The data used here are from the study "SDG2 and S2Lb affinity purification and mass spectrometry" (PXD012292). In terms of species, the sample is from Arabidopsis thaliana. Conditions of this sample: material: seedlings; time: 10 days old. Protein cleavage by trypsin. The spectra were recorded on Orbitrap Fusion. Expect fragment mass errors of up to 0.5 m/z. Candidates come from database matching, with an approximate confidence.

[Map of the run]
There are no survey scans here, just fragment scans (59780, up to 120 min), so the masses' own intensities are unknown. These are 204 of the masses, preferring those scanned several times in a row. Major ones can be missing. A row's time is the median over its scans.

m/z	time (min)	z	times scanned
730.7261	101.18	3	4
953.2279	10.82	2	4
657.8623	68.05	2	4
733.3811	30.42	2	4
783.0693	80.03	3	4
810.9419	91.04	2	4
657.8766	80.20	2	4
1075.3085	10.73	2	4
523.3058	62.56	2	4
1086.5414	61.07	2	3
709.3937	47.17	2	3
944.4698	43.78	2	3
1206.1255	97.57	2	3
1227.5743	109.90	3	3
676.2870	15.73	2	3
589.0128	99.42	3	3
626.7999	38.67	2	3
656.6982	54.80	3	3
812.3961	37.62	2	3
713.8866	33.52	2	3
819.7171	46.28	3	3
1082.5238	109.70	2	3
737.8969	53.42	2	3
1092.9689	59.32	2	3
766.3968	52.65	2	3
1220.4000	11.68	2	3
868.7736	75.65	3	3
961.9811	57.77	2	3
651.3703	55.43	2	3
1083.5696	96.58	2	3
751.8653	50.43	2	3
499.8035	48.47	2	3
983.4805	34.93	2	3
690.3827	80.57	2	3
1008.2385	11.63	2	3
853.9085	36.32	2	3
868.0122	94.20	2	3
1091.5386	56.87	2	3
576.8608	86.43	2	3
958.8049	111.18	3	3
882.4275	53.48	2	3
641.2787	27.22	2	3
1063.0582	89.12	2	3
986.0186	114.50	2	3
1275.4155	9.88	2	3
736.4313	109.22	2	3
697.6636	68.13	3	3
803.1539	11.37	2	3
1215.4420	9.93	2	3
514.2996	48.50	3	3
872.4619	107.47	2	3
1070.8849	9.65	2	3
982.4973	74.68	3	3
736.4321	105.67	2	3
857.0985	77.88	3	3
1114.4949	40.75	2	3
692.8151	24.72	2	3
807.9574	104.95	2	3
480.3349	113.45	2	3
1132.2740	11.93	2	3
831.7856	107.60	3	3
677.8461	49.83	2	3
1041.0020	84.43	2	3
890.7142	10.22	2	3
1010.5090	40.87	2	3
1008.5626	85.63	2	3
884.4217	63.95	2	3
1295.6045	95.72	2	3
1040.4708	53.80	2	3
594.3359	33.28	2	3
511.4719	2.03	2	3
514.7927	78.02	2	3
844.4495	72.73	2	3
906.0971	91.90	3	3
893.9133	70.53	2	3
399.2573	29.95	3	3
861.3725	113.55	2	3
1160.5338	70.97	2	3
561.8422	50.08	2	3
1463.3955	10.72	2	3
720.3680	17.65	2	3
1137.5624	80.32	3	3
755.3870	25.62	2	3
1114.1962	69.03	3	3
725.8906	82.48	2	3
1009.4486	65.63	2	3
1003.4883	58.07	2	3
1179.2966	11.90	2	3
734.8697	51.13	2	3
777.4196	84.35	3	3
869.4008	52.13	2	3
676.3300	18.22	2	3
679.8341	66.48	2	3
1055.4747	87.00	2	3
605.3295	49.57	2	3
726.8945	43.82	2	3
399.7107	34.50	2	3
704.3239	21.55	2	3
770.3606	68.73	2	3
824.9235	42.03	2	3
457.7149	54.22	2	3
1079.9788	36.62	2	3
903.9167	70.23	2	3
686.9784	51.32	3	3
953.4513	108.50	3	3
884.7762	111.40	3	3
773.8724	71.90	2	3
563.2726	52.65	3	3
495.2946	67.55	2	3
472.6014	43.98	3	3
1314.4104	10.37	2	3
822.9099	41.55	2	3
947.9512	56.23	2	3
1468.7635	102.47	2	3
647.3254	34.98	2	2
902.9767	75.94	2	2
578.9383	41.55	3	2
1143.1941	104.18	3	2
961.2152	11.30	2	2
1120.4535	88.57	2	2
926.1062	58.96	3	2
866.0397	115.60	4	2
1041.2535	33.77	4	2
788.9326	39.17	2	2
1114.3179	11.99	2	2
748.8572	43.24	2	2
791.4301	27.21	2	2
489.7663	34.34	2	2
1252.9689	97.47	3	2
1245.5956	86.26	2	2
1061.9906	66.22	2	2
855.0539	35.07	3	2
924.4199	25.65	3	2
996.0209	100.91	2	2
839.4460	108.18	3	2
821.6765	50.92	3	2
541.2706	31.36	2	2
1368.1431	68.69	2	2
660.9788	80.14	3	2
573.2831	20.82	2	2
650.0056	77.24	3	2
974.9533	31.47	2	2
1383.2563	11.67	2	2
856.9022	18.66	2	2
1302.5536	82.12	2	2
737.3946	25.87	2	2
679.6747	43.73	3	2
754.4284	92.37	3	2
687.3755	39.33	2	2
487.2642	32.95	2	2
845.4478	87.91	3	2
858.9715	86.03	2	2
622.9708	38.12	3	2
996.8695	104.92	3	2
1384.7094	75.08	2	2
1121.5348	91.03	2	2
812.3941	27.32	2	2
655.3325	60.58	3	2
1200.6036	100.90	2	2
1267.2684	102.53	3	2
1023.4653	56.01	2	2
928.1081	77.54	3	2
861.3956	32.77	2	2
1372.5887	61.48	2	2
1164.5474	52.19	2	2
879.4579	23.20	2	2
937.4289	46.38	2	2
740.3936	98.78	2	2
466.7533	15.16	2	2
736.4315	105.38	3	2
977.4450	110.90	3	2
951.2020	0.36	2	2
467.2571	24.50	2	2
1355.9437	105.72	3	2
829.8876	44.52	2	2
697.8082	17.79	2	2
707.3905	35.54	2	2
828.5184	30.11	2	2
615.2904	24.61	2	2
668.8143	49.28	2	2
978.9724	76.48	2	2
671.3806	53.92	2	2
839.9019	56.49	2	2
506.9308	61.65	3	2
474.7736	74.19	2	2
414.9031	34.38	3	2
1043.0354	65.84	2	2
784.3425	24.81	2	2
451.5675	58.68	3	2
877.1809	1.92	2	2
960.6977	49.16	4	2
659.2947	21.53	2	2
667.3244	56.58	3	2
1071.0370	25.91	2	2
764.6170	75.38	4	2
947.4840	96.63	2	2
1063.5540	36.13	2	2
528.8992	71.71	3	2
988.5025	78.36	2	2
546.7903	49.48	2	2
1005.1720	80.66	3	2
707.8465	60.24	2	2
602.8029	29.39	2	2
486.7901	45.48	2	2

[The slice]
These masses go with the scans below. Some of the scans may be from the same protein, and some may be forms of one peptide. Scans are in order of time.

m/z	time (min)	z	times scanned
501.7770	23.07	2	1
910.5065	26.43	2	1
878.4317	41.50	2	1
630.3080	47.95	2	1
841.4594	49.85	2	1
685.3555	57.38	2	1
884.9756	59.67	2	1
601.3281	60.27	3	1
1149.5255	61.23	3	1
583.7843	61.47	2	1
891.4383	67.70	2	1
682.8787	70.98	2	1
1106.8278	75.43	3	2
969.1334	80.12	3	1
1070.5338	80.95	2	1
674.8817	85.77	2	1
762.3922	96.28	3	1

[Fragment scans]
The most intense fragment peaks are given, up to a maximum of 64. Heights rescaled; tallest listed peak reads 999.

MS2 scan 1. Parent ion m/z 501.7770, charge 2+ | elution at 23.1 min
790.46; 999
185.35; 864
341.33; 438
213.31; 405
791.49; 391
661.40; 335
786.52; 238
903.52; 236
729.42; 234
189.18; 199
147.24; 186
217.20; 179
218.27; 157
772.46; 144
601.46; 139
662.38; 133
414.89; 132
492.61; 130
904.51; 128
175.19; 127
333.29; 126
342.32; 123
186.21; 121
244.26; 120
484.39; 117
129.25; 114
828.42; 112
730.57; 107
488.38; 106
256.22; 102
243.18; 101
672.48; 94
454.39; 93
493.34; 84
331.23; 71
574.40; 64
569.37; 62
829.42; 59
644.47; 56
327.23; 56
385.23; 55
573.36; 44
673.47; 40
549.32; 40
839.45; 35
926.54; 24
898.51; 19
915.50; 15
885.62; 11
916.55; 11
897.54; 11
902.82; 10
Assigned peaks: {"147.24": "y1 +K", "218.27": "y2 +A", "333.29": "y3 +D", "574.40": "y5 +QI", "661.40": "y6 +S", "331.23": "y6^2", "790.46": "y7 +E", "903.52": "y8 +L", "213.31": "b2 +VL", "342.32": "b3 +E", "129.25": "y1-18", "644.47": "y6-17", "772.46": "y7-18", "885.62": "y8-18", "839.45": "b8-17", "185.35": "a2", "662.38": "y6 isotope", "791.49": "y7 isotope", "904.51": "y8 isotope"}
Candidate sequences:
#1 VLESQIDAK 0.99
From: Conserved oligomeric Golgi complex subunit 3 (COG3, F4HQ84)

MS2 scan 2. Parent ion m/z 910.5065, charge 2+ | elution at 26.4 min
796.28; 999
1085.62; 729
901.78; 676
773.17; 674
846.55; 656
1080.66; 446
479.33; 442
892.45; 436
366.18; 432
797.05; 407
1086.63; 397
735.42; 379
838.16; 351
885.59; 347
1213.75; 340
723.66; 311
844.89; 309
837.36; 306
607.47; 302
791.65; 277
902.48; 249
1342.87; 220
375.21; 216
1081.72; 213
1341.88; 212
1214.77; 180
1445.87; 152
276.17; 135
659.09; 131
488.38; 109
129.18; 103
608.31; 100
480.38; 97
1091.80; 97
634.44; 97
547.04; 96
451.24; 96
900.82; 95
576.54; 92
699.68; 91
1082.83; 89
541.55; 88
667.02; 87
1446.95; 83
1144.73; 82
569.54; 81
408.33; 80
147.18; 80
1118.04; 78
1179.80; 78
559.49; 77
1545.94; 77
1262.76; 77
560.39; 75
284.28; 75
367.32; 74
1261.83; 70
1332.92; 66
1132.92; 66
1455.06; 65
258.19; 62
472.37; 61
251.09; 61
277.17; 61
Assigned peaks: {"147.18": "y1 +K", "276.17": "y2 +E", "375.21": "y3 +V", "488.38": "y4 +L", "559.49": "y5 +A", "1085.62": "y9", "1213.75": "y10 +K", "1341.88": "y11 +K", "1455.06": "y12 +L", "366.18": "b3 +VEH", "479.33": "b4 +L", "607.47": "b5 +K", "735.42": "b6 +K", "1261.83": "b10", "1332.92": "b11 +A", "667.02": "b11^2", "1445.87": "b12 +L", "723.66": "b12^2", "773.17": "b13^2 +V", "129.18": "y1-18", "258.19": "y2-18", "472.37": "b8-18^2", "451.24": "a4", "901.78": "parent-18^2", "902.48": "parent-17^2", "367.32": "b3 isotope", "480.38": "b4 isotope", "608.31": "b5 isotope", "1086.63": "y9 isotope", "1214.77": "y10 isotope", "1342.87": "y11 isotope", "1446.95": "b12 isotope"}
Candidate sequences:
#1 VEHLKKPENWALVEK 0.99
From: Adenosine kinase 1 (ADK1, Q9SF85)

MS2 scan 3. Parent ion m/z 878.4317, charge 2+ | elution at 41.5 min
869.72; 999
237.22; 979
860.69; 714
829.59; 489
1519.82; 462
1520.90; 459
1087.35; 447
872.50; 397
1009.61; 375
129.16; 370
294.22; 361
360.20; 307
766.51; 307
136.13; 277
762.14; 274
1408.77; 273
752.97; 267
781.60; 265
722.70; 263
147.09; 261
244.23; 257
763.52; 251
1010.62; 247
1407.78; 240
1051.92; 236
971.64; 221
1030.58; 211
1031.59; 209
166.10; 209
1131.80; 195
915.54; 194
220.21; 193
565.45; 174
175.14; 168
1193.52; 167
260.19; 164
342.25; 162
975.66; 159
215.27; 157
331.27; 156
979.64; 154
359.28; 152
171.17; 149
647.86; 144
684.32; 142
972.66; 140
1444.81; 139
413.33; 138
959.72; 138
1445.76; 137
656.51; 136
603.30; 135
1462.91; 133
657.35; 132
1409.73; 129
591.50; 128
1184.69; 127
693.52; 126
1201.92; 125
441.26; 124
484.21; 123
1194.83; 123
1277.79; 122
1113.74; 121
Assigned peaks: {"147.09": "y1 +K", "260.19": "y2 +I", "331.27": "y3 +A", "915.54": "y8", "1030.58": "y9 +D", "1131.80": "y10 +T", "1462.91": "y12 +W(+15.99)E", "1519.82": "y13 +G", "237.22": "b2 +VH", "294.22": "b3 +G", "1184.69": "b10", "129.16": "y1-18", "1113.74": "y10-18", "1444.81": "y12-18", "1407.78": "b12-18", "1408.77": "b12-17", "869.72": "parent-18^2", "1409.73": "b12-17 isotope", "1445.76": "y12-18 isotope", "1520.90": "y13 isotope"}
Candidate sequences:
#1 VHGW(+15.99)ETDDVEQIAIK 0.75
From: Adenosine kinase 1 (ADK1, Q9SF85), if the peptide is right

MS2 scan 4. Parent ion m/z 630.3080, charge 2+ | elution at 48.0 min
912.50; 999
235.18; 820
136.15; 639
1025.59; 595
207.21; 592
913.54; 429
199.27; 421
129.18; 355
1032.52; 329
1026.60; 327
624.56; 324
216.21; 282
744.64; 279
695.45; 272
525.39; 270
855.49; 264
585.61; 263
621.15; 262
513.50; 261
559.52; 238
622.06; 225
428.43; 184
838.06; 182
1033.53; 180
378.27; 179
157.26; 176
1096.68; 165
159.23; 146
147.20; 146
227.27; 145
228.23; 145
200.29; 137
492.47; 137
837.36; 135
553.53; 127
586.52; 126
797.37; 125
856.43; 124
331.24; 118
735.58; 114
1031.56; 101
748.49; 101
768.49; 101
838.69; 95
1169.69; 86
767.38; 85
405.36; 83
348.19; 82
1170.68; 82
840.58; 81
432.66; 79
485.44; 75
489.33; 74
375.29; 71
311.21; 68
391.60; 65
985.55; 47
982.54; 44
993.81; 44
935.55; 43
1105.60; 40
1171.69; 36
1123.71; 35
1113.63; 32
Assigned peaks: {"147.20": "y1 +K", "378.27": "y4 +SGS", "525.39": "y5 +F", "624.56": "y6 +V", "695.45": "y7 +A", "855.49": "y8 +C(+57.02)", "428.43": "y8^2", "912.50": "y9 +G", "1025.59": "y10 +L", "513.50": "y10^2", "1096.68": "y11 +A", "235.18": "b2 +YA", "348.19": "b3 +L", "405.36": "b4 +G", "1113.63": "b11", "129.18": "y1-18", "216.21": "y2-18", "331.24": "b3-17", "207.21": "a2", "856.43": "y8 isotope", "913.54": "y9 isotope"}
Candidate sequences:
#1 YALGC(+57.02)AVFSGSK 0.99
From: Aldehyde dehydrogenase 22A1 (ALDH22A1, Q0WSF1)

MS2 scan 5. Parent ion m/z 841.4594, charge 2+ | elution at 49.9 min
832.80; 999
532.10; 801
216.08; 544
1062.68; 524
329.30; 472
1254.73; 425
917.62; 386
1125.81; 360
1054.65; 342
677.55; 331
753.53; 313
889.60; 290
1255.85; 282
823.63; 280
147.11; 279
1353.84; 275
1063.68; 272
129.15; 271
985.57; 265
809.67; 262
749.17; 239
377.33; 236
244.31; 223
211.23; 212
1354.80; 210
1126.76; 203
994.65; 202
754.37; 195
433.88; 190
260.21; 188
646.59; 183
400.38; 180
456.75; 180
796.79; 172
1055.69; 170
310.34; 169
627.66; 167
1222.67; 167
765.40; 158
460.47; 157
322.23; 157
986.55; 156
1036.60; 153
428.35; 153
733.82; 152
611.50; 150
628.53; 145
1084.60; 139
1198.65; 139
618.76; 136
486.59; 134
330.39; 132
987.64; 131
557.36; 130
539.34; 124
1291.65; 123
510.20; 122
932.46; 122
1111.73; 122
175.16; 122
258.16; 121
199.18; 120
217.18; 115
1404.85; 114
Assigned peaks: {"147.11": "y1 +K", "260.21": "y2 +L", "460.47": "y4 +SL", "917.62": "y8", "1054.65": "y9 +H", "1125.81": "y10 +A", "1254.73": "y11 +E", "1353.84": "y12 +V", "677.55": "y12^2", "216.08": "b2 +TN", "329.30": "b3 +I", "428.35": "b4 +V", "557.36": "b5 +E", "765.40": "b7 +AH", "433.88": "b8^2 +T", "994.65": "b9 +Q", "1222.67": "b11 +VE", "129.15": "y1-18", "199.18": "b2-17", "539.34": "b5-18", "1291.65": "b12-18", "1404.85": "b13-18", "832.80": "parent-18^2", "1055.69": "y9 isotope", "1126.76": "y10 isotope", "1255.85": "y11 isotope", "1354.80": "y12 isotope"}
Candidate sequences:
#1 TNIVEAHTQVESLLK 0.99
From: Conserved oligomeric Golgi complex subunit 3 (COG3, F4HQ84)

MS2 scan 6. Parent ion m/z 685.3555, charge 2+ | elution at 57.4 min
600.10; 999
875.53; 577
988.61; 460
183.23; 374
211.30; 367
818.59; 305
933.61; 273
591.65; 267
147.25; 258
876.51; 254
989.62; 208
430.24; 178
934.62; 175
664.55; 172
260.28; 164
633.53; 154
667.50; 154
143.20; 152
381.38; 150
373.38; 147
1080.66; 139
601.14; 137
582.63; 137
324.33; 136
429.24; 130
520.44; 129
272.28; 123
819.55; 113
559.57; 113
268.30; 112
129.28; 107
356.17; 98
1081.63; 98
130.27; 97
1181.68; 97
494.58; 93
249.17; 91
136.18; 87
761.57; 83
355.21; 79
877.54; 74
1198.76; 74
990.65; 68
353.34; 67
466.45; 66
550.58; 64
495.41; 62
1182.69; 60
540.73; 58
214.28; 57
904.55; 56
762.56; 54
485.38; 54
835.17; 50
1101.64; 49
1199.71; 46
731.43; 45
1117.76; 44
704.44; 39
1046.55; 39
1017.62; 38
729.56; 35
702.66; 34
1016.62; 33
Assigned peaks: {"147.25": "y1 +K", "260.28": "y2 +I", "373.38": "y3 +L", "520.44": "y4 +F", "633.53": "y5 +L", "761.57": "y6 +Q", "381.38": "y6^2", "818.59": "y7 +G", "933.61": "y8 +D", "1080.66": "y9 +M(+15.99)", "1181.68": "y10 +T", "591.65": "y10^2", "272.28": "b3-18", "819.55": "y7 isotope", "934.62": "y8 isotope", "1081.63": "y9 isotope", "1182.69": "y10 isotope"}
Candidate sequences:
#1 STTM(+15.99)DGQLFLIK 0.99
From: Conserved oligomeric Golgi complex subunit 3 (COG3, F4HQ84)

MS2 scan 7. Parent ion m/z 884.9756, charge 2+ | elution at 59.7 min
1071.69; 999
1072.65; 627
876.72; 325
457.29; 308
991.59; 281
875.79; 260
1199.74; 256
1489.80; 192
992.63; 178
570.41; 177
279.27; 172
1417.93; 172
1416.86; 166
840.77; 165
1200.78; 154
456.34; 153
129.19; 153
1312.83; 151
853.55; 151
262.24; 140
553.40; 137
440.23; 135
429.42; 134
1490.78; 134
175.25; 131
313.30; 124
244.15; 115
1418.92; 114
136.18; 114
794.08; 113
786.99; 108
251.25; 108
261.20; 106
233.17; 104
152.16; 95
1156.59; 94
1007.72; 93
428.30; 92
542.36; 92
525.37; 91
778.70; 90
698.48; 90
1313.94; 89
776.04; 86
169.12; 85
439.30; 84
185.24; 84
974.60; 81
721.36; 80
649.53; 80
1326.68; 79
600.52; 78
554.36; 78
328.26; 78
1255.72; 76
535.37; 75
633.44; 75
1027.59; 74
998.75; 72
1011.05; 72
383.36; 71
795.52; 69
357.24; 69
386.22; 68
Assigned peaks: {"175.25": "y1 +R", "262.24": "y2 +S", "633.44": "y5 +EIE", "974.60": "y8 +VLE", "1071.69": "y9 +P", "1199.74": "y10 +K", "600.52": "y10^2", "1312.83": "y11 +L", "778.70": "y13^2 +NE", "328.26": "b4", "457.29": "b5 +E", "570.41": "b6 +L", "698.48": "b7 +K", "795.52": "b8 +P", "1007.72": "b10 +VL", "439.30": "b5-18", "440.23": "b5-17", "553.40": "b6-17", "1489.80": "b14-18", "542.36": "a6", "1072.65": "y9 isotope", "1200.78": "y10 isotope", "1313.94": "y11 isotope", "1490.78": "b14-18 isotope"}
Candidate sequences:
#1 AAANELKPVLEEIESR 0.99
From: Conserved oligomeric Golgi complex subunit 3 (COG3, F4HQ84)

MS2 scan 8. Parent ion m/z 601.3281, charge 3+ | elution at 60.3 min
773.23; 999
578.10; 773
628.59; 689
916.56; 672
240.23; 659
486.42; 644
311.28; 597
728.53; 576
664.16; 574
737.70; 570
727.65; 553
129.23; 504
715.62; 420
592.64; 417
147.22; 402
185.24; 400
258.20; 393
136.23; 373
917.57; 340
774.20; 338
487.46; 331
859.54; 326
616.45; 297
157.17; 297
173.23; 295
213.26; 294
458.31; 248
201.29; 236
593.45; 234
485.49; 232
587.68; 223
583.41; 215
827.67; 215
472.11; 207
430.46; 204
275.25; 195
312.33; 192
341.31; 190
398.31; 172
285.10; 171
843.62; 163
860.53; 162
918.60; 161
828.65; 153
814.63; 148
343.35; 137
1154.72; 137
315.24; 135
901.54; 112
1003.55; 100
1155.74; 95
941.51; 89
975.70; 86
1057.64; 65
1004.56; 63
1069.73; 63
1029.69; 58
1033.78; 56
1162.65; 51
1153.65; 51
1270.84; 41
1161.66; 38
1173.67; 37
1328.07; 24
Assigned peaks: {"147.22": "y1 +K", "275.25": "y2 +Q", "487.46": "y4 +LV", "616.45": "y5 +E", "715.62": "y6 +V", "814.63": "y7 +V", "472.11": "y8^2 +K", "315.24": "y8^3", "1057.64": "y9 +D", "1154.72": "y10 +P", "578.10": "y10^2", "628.59": "y11^2 +T", "664.16": "y12^2 +A", "737.70": "y13^2 +F", "773.23": "y14^2 +A", "258.20": "b2 +EQ", "129.23": "y1-18", "240.23": "b2-18", "458.31": "b4-18", "1069.73": "b10-18", "1155.74": "y10 isotope"}
Candidate sequences:
#1 EQAFATPDKVVELVQK 0.99
From: Conserved oligomeric Golgi complex subunit 3 (COG3, F4HQ84)

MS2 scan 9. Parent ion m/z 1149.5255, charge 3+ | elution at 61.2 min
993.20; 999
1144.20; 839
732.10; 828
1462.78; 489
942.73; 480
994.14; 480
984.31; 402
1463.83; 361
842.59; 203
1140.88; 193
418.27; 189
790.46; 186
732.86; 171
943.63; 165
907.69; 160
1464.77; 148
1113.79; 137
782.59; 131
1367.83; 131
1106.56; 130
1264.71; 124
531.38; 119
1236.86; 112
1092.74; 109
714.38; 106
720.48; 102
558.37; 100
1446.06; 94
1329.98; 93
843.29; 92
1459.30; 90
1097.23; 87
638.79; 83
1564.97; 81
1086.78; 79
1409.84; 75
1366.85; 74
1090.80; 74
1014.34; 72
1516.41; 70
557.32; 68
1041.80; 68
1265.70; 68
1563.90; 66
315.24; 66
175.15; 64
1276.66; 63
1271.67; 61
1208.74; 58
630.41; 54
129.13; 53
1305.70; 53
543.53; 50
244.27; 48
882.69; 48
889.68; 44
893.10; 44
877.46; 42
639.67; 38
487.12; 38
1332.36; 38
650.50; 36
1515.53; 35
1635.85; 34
Assigned peaks: {"175.15": "y1 +R", "418.27": "y4 +GGE", "531.38": "y5 +L", "630.41": "y6 +V", "790.46": "y7 +C(+57.02)", "889.68": "y8 +V", "1106.56": "y10 +C(+57.02)G", "1264.71": "y12 +GT", "1462.78": "y14 +PT", "732.10": "y14^2", "782.59": "y15^2 +T", "882.69": "y17^2 +EA", "1516.41": "y28^2", "315.24": "b3 +KDA", "558.37": "b6 +TAA", "714.38": "b8 +GV", "877.46": "b9 +Y", "1113.79": "b11 +VH", "557.32": "b11^2", "1276.66": "b12 +Y", "638.79": "b12^2", "720.48": "b13^2 +Y", "842.59": "b15^2 +ED", "942.73": "b17^2 +EA", "993.20": "b18^2 +T", "1041.80": "b19^2 +P", "1515.53": "b28^2", "984.31": "b18-18^2", "1265.70": "y12 isotope", "1463.83": "y14 isotope"}
Candidate sequences:
#1 KDATAAGVYVHYYEDEATPTGTC(+57.02)GVC(+57.02)VLGGER 0.99
From: Adenosine kinase 1 (ADK1, Q9SF85)

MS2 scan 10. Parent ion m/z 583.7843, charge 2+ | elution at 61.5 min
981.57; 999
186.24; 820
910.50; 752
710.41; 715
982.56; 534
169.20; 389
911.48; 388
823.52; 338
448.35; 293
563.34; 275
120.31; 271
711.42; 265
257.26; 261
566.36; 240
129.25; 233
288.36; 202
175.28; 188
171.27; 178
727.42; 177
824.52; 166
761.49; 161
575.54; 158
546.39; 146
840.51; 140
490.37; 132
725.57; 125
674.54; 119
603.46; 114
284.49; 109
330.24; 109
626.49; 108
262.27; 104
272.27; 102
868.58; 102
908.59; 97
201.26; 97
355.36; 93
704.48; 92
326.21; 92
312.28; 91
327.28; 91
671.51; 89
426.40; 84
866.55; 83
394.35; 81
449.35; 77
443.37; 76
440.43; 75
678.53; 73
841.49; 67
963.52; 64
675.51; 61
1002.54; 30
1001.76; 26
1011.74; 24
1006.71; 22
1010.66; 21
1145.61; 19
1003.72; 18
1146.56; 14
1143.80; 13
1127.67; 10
Assigned peaks: {"175.28": "y1 +R", "262.27": "y2 +S", "448.35": "y3 +W", "563.34": "y4 +D", "710.41": "y5 +F", "823.52": "y6 +L", "910.50": "y7 +S", "981.57": "y8 +A", "186.24": "b2 +GQ", "257.26": "b3 +A", "963.52": "y8-18", "169.20": "b2-17", "326.21": "b4-18", "440.43": "b5-17", "546.39": "y4-17 or y9-18^2", "120.31": "F immonium", "449.35": "y3 isotope", "711.42": "y5 isotope", "824.52": "y6 isotope", "911.48": "y7 isotope", "982.56": "y8 isotope"}
Candidate sequences:
#1 GQASLFDWSR 0.99
From: Conserved oligomeric Golgi complex subunit 3 (COG3, F4HQ84)

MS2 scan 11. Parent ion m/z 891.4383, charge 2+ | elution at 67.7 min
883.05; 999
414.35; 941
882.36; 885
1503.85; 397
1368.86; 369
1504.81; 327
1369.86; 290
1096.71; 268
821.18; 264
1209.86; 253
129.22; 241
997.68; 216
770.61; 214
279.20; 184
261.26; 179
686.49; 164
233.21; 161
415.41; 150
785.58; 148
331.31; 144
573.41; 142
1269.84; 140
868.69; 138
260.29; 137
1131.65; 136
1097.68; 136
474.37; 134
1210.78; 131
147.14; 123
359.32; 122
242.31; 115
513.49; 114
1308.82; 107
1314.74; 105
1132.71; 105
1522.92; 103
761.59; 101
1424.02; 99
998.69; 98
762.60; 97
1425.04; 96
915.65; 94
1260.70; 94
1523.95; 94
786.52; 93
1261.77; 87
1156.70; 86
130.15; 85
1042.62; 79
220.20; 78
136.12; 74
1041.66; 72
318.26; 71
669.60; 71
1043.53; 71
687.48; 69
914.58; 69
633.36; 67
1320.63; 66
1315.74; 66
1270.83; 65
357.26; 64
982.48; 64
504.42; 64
Assigned peaks: {"147.14": "y1 +K", "260.29": "y2 +I", "331.31": "y3 +A", "915.65": "y8", "1131.65": "y10 +TD", "1260.70": "y11 +E", "1503.85": "y13 +GW", "821.18": "y14^2 +H", "279.20": "b2 +(+42.01)-VH", "982.48": "b8", "129.22": "y1-18", "242.31": "y2-18", "261.26": "b2-18", "318.26": "b3-18", "504.42": "b4-18", "633.36": "b5-18", "1320.63": "b11-18", "882.36": "parent-18^2", "1132.71": "y10 isotope", "1261.77": "y11 isotope", "1504.81": "y13 isotope"}
Candidate sequences:
#1 (+42.01)-VHGWETDDVEQIAIK 0.75
From: Adenosine kinase 1 (ADK1, Q9SF85), if the peptide is right

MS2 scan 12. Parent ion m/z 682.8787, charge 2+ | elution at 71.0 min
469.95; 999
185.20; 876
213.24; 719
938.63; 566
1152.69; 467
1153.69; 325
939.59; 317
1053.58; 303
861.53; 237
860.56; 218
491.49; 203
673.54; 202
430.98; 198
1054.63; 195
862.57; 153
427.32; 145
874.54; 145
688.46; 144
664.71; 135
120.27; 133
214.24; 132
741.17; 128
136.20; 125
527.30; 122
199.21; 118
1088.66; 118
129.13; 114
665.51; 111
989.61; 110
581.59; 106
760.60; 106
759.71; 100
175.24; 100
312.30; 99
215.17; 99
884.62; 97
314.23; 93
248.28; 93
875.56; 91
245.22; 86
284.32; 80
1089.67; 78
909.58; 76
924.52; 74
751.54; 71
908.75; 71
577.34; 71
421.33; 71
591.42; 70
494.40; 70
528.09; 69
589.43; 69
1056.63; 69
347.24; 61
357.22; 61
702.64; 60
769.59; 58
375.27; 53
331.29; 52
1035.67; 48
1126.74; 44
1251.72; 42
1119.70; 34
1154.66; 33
Assigned peaks: {"248.28": "y2 +TK", "347.24": "y3 +V", "494.40": "y4 +F", "581.59": "y5 +S", "421.33": "y7^2 +M(+15.99)L", "938.63": "y8 +P", "469.95": "y8^2", "1053.58": "y9 +D", "527.30": "y9^2", "1152.69": "y10 +V", "1251.72": "y11 +V", "213.24": "b2 +LV", "312.30": "b3 +V", "427.32": "b4 +D", "129.13": "y1-18", "1035.67": "y9-18", "185.20": "a2", "284.32": "a3", "120.27": "F immonium", "939.59": "y8 isotope", "1054.63": "y9 isotope", "1153.69": "y10 isotope"}
Candidate sequences:
#1 LVVDPM(+15.99)LSFVTK 0.99
From: Conserved oligomeric Golgi complex subunit 3 (COG3, F4HQ84)

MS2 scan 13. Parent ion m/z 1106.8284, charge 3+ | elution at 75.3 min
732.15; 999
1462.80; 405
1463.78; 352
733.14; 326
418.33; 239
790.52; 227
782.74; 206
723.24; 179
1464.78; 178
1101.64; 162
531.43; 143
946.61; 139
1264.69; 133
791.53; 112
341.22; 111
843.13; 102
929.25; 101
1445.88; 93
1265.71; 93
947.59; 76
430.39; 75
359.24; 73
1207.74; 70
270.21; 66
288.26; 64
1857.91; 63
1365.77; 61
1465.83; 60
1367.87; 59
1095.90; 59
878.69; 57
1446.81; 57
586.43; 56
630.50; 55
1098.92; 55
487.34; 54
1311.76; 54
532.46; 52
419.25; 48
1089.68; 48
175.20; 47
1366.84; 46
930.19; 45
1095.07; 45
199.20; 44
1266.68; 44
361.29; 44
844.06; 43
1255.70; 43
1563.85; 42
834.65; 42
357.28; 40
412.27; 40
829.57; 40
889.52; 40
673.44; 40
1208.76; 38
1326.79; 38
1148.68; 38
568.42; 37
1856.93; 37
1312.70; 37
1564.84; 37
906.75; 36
Relative to scan 9, the neutral mass is about 128.09 Da lighter. Recurring here: scan 9's y5, y6, y7, y8, y12, y14, y14^2 and y15^2. Shifted by that mass, divided by the ion's charge: scan 9's b6 to 430.39 (b5 here), b8 to 586.43 (b7 here), b12 to 1148.68 (b11 here), b17^2 to 878.69 (b16^2 here), b18^2 to 929.25 (b17^2 here).
Assigned peaks: {"175.20": "y1 +R", "361.29": "y3 +GE", "418.33": "y4 +G", "531.43": "y5 +L", "630.50": "y6 +V", "790.52": "y7 +C(+57.02)", "889.52": "y8 +V", "946.61": "y9 +G", "1207.74": "y11 +TC(+57.02)", "1264.69": "y12 +G", "1365.77": "y13 +T", "1462.80": "y14 +P", "732.15": "y14^2", "1563.85": "y15 +T", "782.74": "y15^2", "288.26": "b3 +DAT", "359.24": "b4 +A", "430.39": "b5 +A", "487.34": "b6 +G", "586.43": "b7 +V", "1148.68": "b11", "1311.76": "b12 +Y", "843.13": "b15^2 +EDE", "878.69": "b16^2 +A", "1856.93": "b17 +T", "929.25": "b17^2", "1089.68": "y10-17", "270.21": "b3-18", "341.22": "b4-18", "412.27": "b5-18", "568.42": "b7-18", "419.25": "y4 isotope", "532.46": "y5 isotope", "791.53": "y7 isotope", "947.59": "y9 isotope", "1208.76": "y11 isotope", "1265.71": "y12 isotope", "1312.70": "b12 isotope", "1366.84": "y13 isotope", "1463.78": "y14 isotope", "1564.84": "y15 isotope"}
Candidate sequences:
#1 DATAAGVYVHYYEDEATPTGTC(+57.02)GVC(+57.02)VLGGER 0.99
From: Adenosine kinase 1 (ADK1, Q9SF85)

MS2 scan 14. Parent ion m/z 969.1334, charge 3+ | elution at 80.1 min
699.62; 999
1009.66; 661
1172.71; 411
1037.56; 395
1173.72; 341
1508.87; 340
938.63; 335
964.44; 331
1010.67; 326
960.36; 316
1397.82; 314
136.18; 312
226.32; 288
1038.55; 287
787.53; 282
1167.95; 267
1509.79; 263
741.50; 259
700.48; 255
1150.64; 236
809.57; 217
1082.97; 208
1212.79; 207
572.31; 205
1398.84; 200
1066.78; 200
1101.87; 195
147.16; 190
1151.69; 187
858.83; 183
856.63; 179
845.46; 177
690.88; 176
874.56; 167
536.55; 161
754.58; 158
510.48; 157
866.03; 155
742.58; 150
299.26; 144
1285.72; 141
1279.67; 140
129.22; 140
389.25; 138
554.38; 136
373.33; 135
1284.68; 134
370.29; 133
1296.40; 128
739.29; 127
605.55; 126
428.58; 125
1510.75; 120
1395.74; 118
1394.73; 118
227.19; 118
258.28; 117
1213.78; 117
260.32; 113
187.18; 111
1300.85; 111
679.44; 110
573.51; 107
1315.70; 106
Assigned peaks: {"147.16": "y1 +K", "260.32": "y2 +L", "373.33": "y3 +L", "536.55": "y4 +Y", "809.57": "y7 +SSV", "938.63": "y8 +E", "1009.66": "y9 +A", "1172.71": "y10 +Y", "1300.85": "y11 +Q", "1397.82": "y12 +P", "699.62": "y12^2", "787.53": "b6", "874.56": "b7 +S", "1037.56": "b8 +Y", "1150.64": "b9 +I", "1279.67": "b10 +E", "1394.73": "b11 +D", "1508.87": "b12 +N", "129.22": "a1 or y1-18", "136.18": "Y immonium", "1010.67": "y9 isotope", "1038.55": "b8 isotope", "1151.69": "b9 isotope", "1173.72": "y10 isotope", "1395.74": "b11 isotope", "1398.84": "y12 isotope", "1509.79": "b12 isotope"}
Candidate sequences:
#1 RLDEC(+57.02)ISYIEDNPQYAESSVYLLK 0.99
From: Conserved oligomeric Golgi complex subunit 3 (COG3, F4HQ84)

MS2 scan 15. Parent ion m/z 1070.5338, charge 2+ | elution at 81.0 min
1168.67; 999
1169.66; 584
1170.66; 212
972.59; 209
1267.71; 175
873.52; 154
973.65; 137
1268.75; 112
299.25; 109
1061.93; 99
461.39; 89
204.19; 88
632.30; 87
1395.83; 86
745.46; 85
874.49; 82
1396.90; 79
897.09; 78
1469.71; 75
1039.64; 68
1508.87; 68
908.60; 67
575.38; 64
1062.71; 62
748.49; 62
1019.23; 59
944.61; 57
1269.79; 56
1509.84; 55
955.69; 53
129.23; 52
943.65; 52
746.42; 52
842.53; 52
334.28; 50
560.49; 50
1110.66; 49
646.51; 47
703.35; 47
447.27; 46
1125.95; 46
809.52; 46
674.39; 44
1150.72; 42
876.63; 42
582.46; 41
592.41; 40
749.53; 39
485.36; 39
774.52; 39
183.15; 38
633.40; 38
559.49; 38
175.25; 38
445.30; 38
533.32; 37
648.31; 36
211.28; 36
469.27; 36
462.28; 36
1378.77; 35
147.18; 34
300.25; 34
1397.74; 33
Assigned peaks: {"147.18": "y1 +K", "204.19": "y2 +G", "461.39": "y5 +GSI", "592.41": "y6 +M", "842.53": "y8 +SY", "943.65": "y9 +T", "1168.67": "y12 +PGA", "1267.71": "y13 +V", "1395.83": "y14 +Q", "1508.87": "y15 +L", "299.25": "b3 +VAQ", "485.36": "b4 +W", "632.30": "b5 +M(+15.99)", "745.46": "b6 +L", "873.52": "b7 +Q", "972.59": "b8 +V", "129.23": "y1-18", "575.38": "y6-17", "1150.72": "y12-18", "1378.77": "y14-17", "955.69": "b8-17", "944.61": "a8", "1061.93": "parent-18^2", "462.28": "y5 isotope", "633.40": "b5 isotope", "746.42": "b6 isotope", "874.49": "b7 isotope", "973.65": "b8 isotope", "1169.66": "y12 isotope", "1268.75": "y13 isotope", "1396.90": "y14 isotope", "1509.84": "y15 isotope"}
Candidate sequences:
#1 VAQWM(+15.99)LQVPGATSYMGSIGK 0.99
From: Adenosine kinase 1 (ADK1, Q9SF85)

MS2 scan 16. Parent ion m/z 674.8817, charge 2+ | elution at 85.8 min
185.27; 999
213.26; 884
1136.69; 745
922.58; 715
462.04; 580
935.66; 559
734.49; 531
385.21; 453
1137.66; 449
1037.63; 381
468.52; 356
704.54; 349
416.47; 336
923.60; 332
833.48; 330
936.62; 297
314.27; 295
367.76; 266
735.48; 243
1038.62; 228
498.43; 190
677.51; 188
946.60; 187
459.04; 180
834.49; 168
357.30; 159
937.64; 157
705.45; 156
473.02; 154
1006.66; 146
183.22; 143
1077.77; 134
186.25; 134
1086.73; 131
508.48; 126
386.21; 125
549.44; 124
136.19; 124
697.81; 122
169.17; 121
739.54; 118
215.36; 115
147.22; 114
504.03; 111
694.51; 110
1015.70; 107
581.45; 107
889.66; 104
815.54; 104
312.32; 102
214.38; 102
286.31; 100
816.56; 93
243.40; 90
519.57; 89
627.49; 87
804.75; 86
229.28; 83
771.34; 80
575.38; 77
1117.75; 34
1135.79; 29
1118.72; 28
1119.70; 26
Relative to scan 12, this peptide measures about 15.99 Da lighter. The peaks in common include scan 12's b2, b3 and y5. Moved by the same mass, divided by the ion's charge: scan 12's y8 to 922.58, y8^2 to 462.04, y9 to 1037.63, y9^2 to 519.57, y10 to 1136.69.
Assigned peaks: {"147.22": "y1 +K", "581.45": "y5", "694.51": "y6 +L", "922.58": "y8 +PM", "462.04": "y8^2", "1037.63": "y9 +D", "519.57": "y9^2", "1136.69": "y10 +V", "213.26": "b2 +LV", "312.32": "b3 +V", "677.51": "y6-17", "185.27": "a2", "923.60": "y8 isotope", "1038.62": "y9 isotope", "1137.66": "y10 isotope"}
Candidate sequences:
#1 LVVDPMLSFVTK 0.98
From: Conserved oligomeric Golgi complex subunit 3 (COG3, F4HQ84)

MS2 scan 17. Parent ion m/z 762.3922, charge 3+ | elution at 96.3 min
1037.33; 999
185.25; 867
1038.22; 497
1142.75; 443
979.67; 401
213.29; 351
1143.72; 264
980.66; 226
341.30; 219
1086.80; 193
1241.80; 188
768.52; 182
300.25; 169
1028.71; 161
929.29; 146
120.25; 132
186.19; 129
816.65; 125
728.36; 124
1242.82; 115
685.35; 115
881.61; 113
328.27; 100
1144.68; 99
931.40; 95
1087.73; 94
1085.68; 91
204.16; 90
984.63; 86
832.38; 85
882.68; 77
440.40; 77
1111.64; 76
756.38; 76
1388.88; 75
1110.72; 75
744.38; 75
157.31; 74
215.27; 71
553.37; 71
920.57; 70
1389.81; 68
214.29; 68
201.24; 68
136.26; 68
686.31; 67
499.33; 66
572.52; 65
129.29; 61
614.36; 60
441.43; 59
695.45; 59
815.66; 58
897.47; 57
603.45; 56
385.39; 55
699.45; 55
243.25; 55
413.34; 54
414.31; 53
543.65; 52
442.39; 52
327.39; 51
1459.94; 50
Assigned peaks: {"204.16": "y2 +GK", "341.30": "y3 +H", "440.40": "y4 +V", "553.37": "y5 +L", "768.52": "y7 +SQ", "881.61": "y8 +L", "1028.71": "y9 +F", "1085.68": "y10 +G", "543.65": "y10^2", "1142.75": "y11 +G", "1241.80": "y12 +V", "1388.88": "y13 +F", "1459.94": "y14 +A", "816.65": "y16^2 +GD", "929.29": "y19^2 +N(-17.03)GA", "979.67": "y20^2 +T", "1037.33": "y21^2 +D", "1086.80": "y22^2 +V", "213.29": "b2 +LV", "328.27": "b3 +D", "897.47": "b10", "129.29": "y1-18", "185.25": "a2", "300.25": "a3", "120.25": "F immonium", "882.68": "y8 isotope", "1242.82": "y12 isotope", "1389.81": "y13 isotope"}
Candidate sequences:
#1 LVDTN(-17.03)GAGDAFVGGFLSQLVHGK 0.70
From: Adenosine kinase 1 (ADK1, Q9SF85), if the peptide is right

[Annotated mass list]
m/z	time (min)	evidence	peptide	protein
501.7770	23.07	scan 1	VLESQIDAK	COG3
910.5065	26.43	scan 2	VEHLKKPENWALVEK	ADK1
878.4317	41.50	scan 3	VHGW(+15.99)ETDDVEQIAIK (uncertain)	ADK1, if the peptide is right
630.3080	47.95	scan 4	YALGC(+57.02)AVFSGSK	ALDH22A1
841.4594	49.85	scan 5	TNIVEAHTQVESLLK	COG3
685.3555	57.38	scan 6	STTM(+15.99)DGQLFLIK	COG3
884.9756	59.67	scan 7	AAANELKPVLEEIESR	COG3
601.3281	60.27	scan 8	EQAFATPDKVVELVQK	COG3
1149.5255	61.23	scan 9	KDATAAGVYVHYYEDEATPTGTC(+57.02)GVC(+57.02)VLGGER	ADK1
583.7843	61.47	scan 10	GQASLFDWSR	COG3
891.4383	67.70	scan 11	(+42.01)-VHGWETDDVEQIAIK (uncertain)	ADK1, if the peptide is right
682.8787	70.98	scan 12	LVVDPM(+15.99)LSFVTK	COG3
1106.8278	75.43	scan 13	DATAAGVYVHYYEDEATPTGTC(+57.02)GVC(+57.02)VLGGER	ADK1
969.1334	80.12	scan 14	RLDEC(+57.02)ISYIEDNPQYAESSVYLLK	COG3
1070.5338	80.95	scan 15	VAQWM(+15.99)LQVPGATSYMGSIGK	ADK1
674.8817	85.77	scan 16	LVVDPMLSFVTK	COG3
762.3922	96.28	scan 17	LVDTN(-17.03)GAGDAFVGGFLSQLVHGK (uncertain)	ADK1, if the peptide is right

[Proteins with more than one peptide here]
- Scans 1, 5, 6, 7, 8, 10, 12, 14 and 16: 8 peptides of Conserved oligomeric Golgi complex subunit 3 (COG3, F4HQ84). These scans cover residues 214-237, 293-308, 556-567, 605-614, 626-634, 655-666, 693-708 and 743-757 of its 784 residues.
- Scans 2, 9, 13 and 15: 4 peptides of Adenosine kinase 1 (ADK1, Q9SF85). These scans cover residues 73-92, 101-132 and 146-160 of its 344 residues. Scans 3, 11 and 17 may belong here too.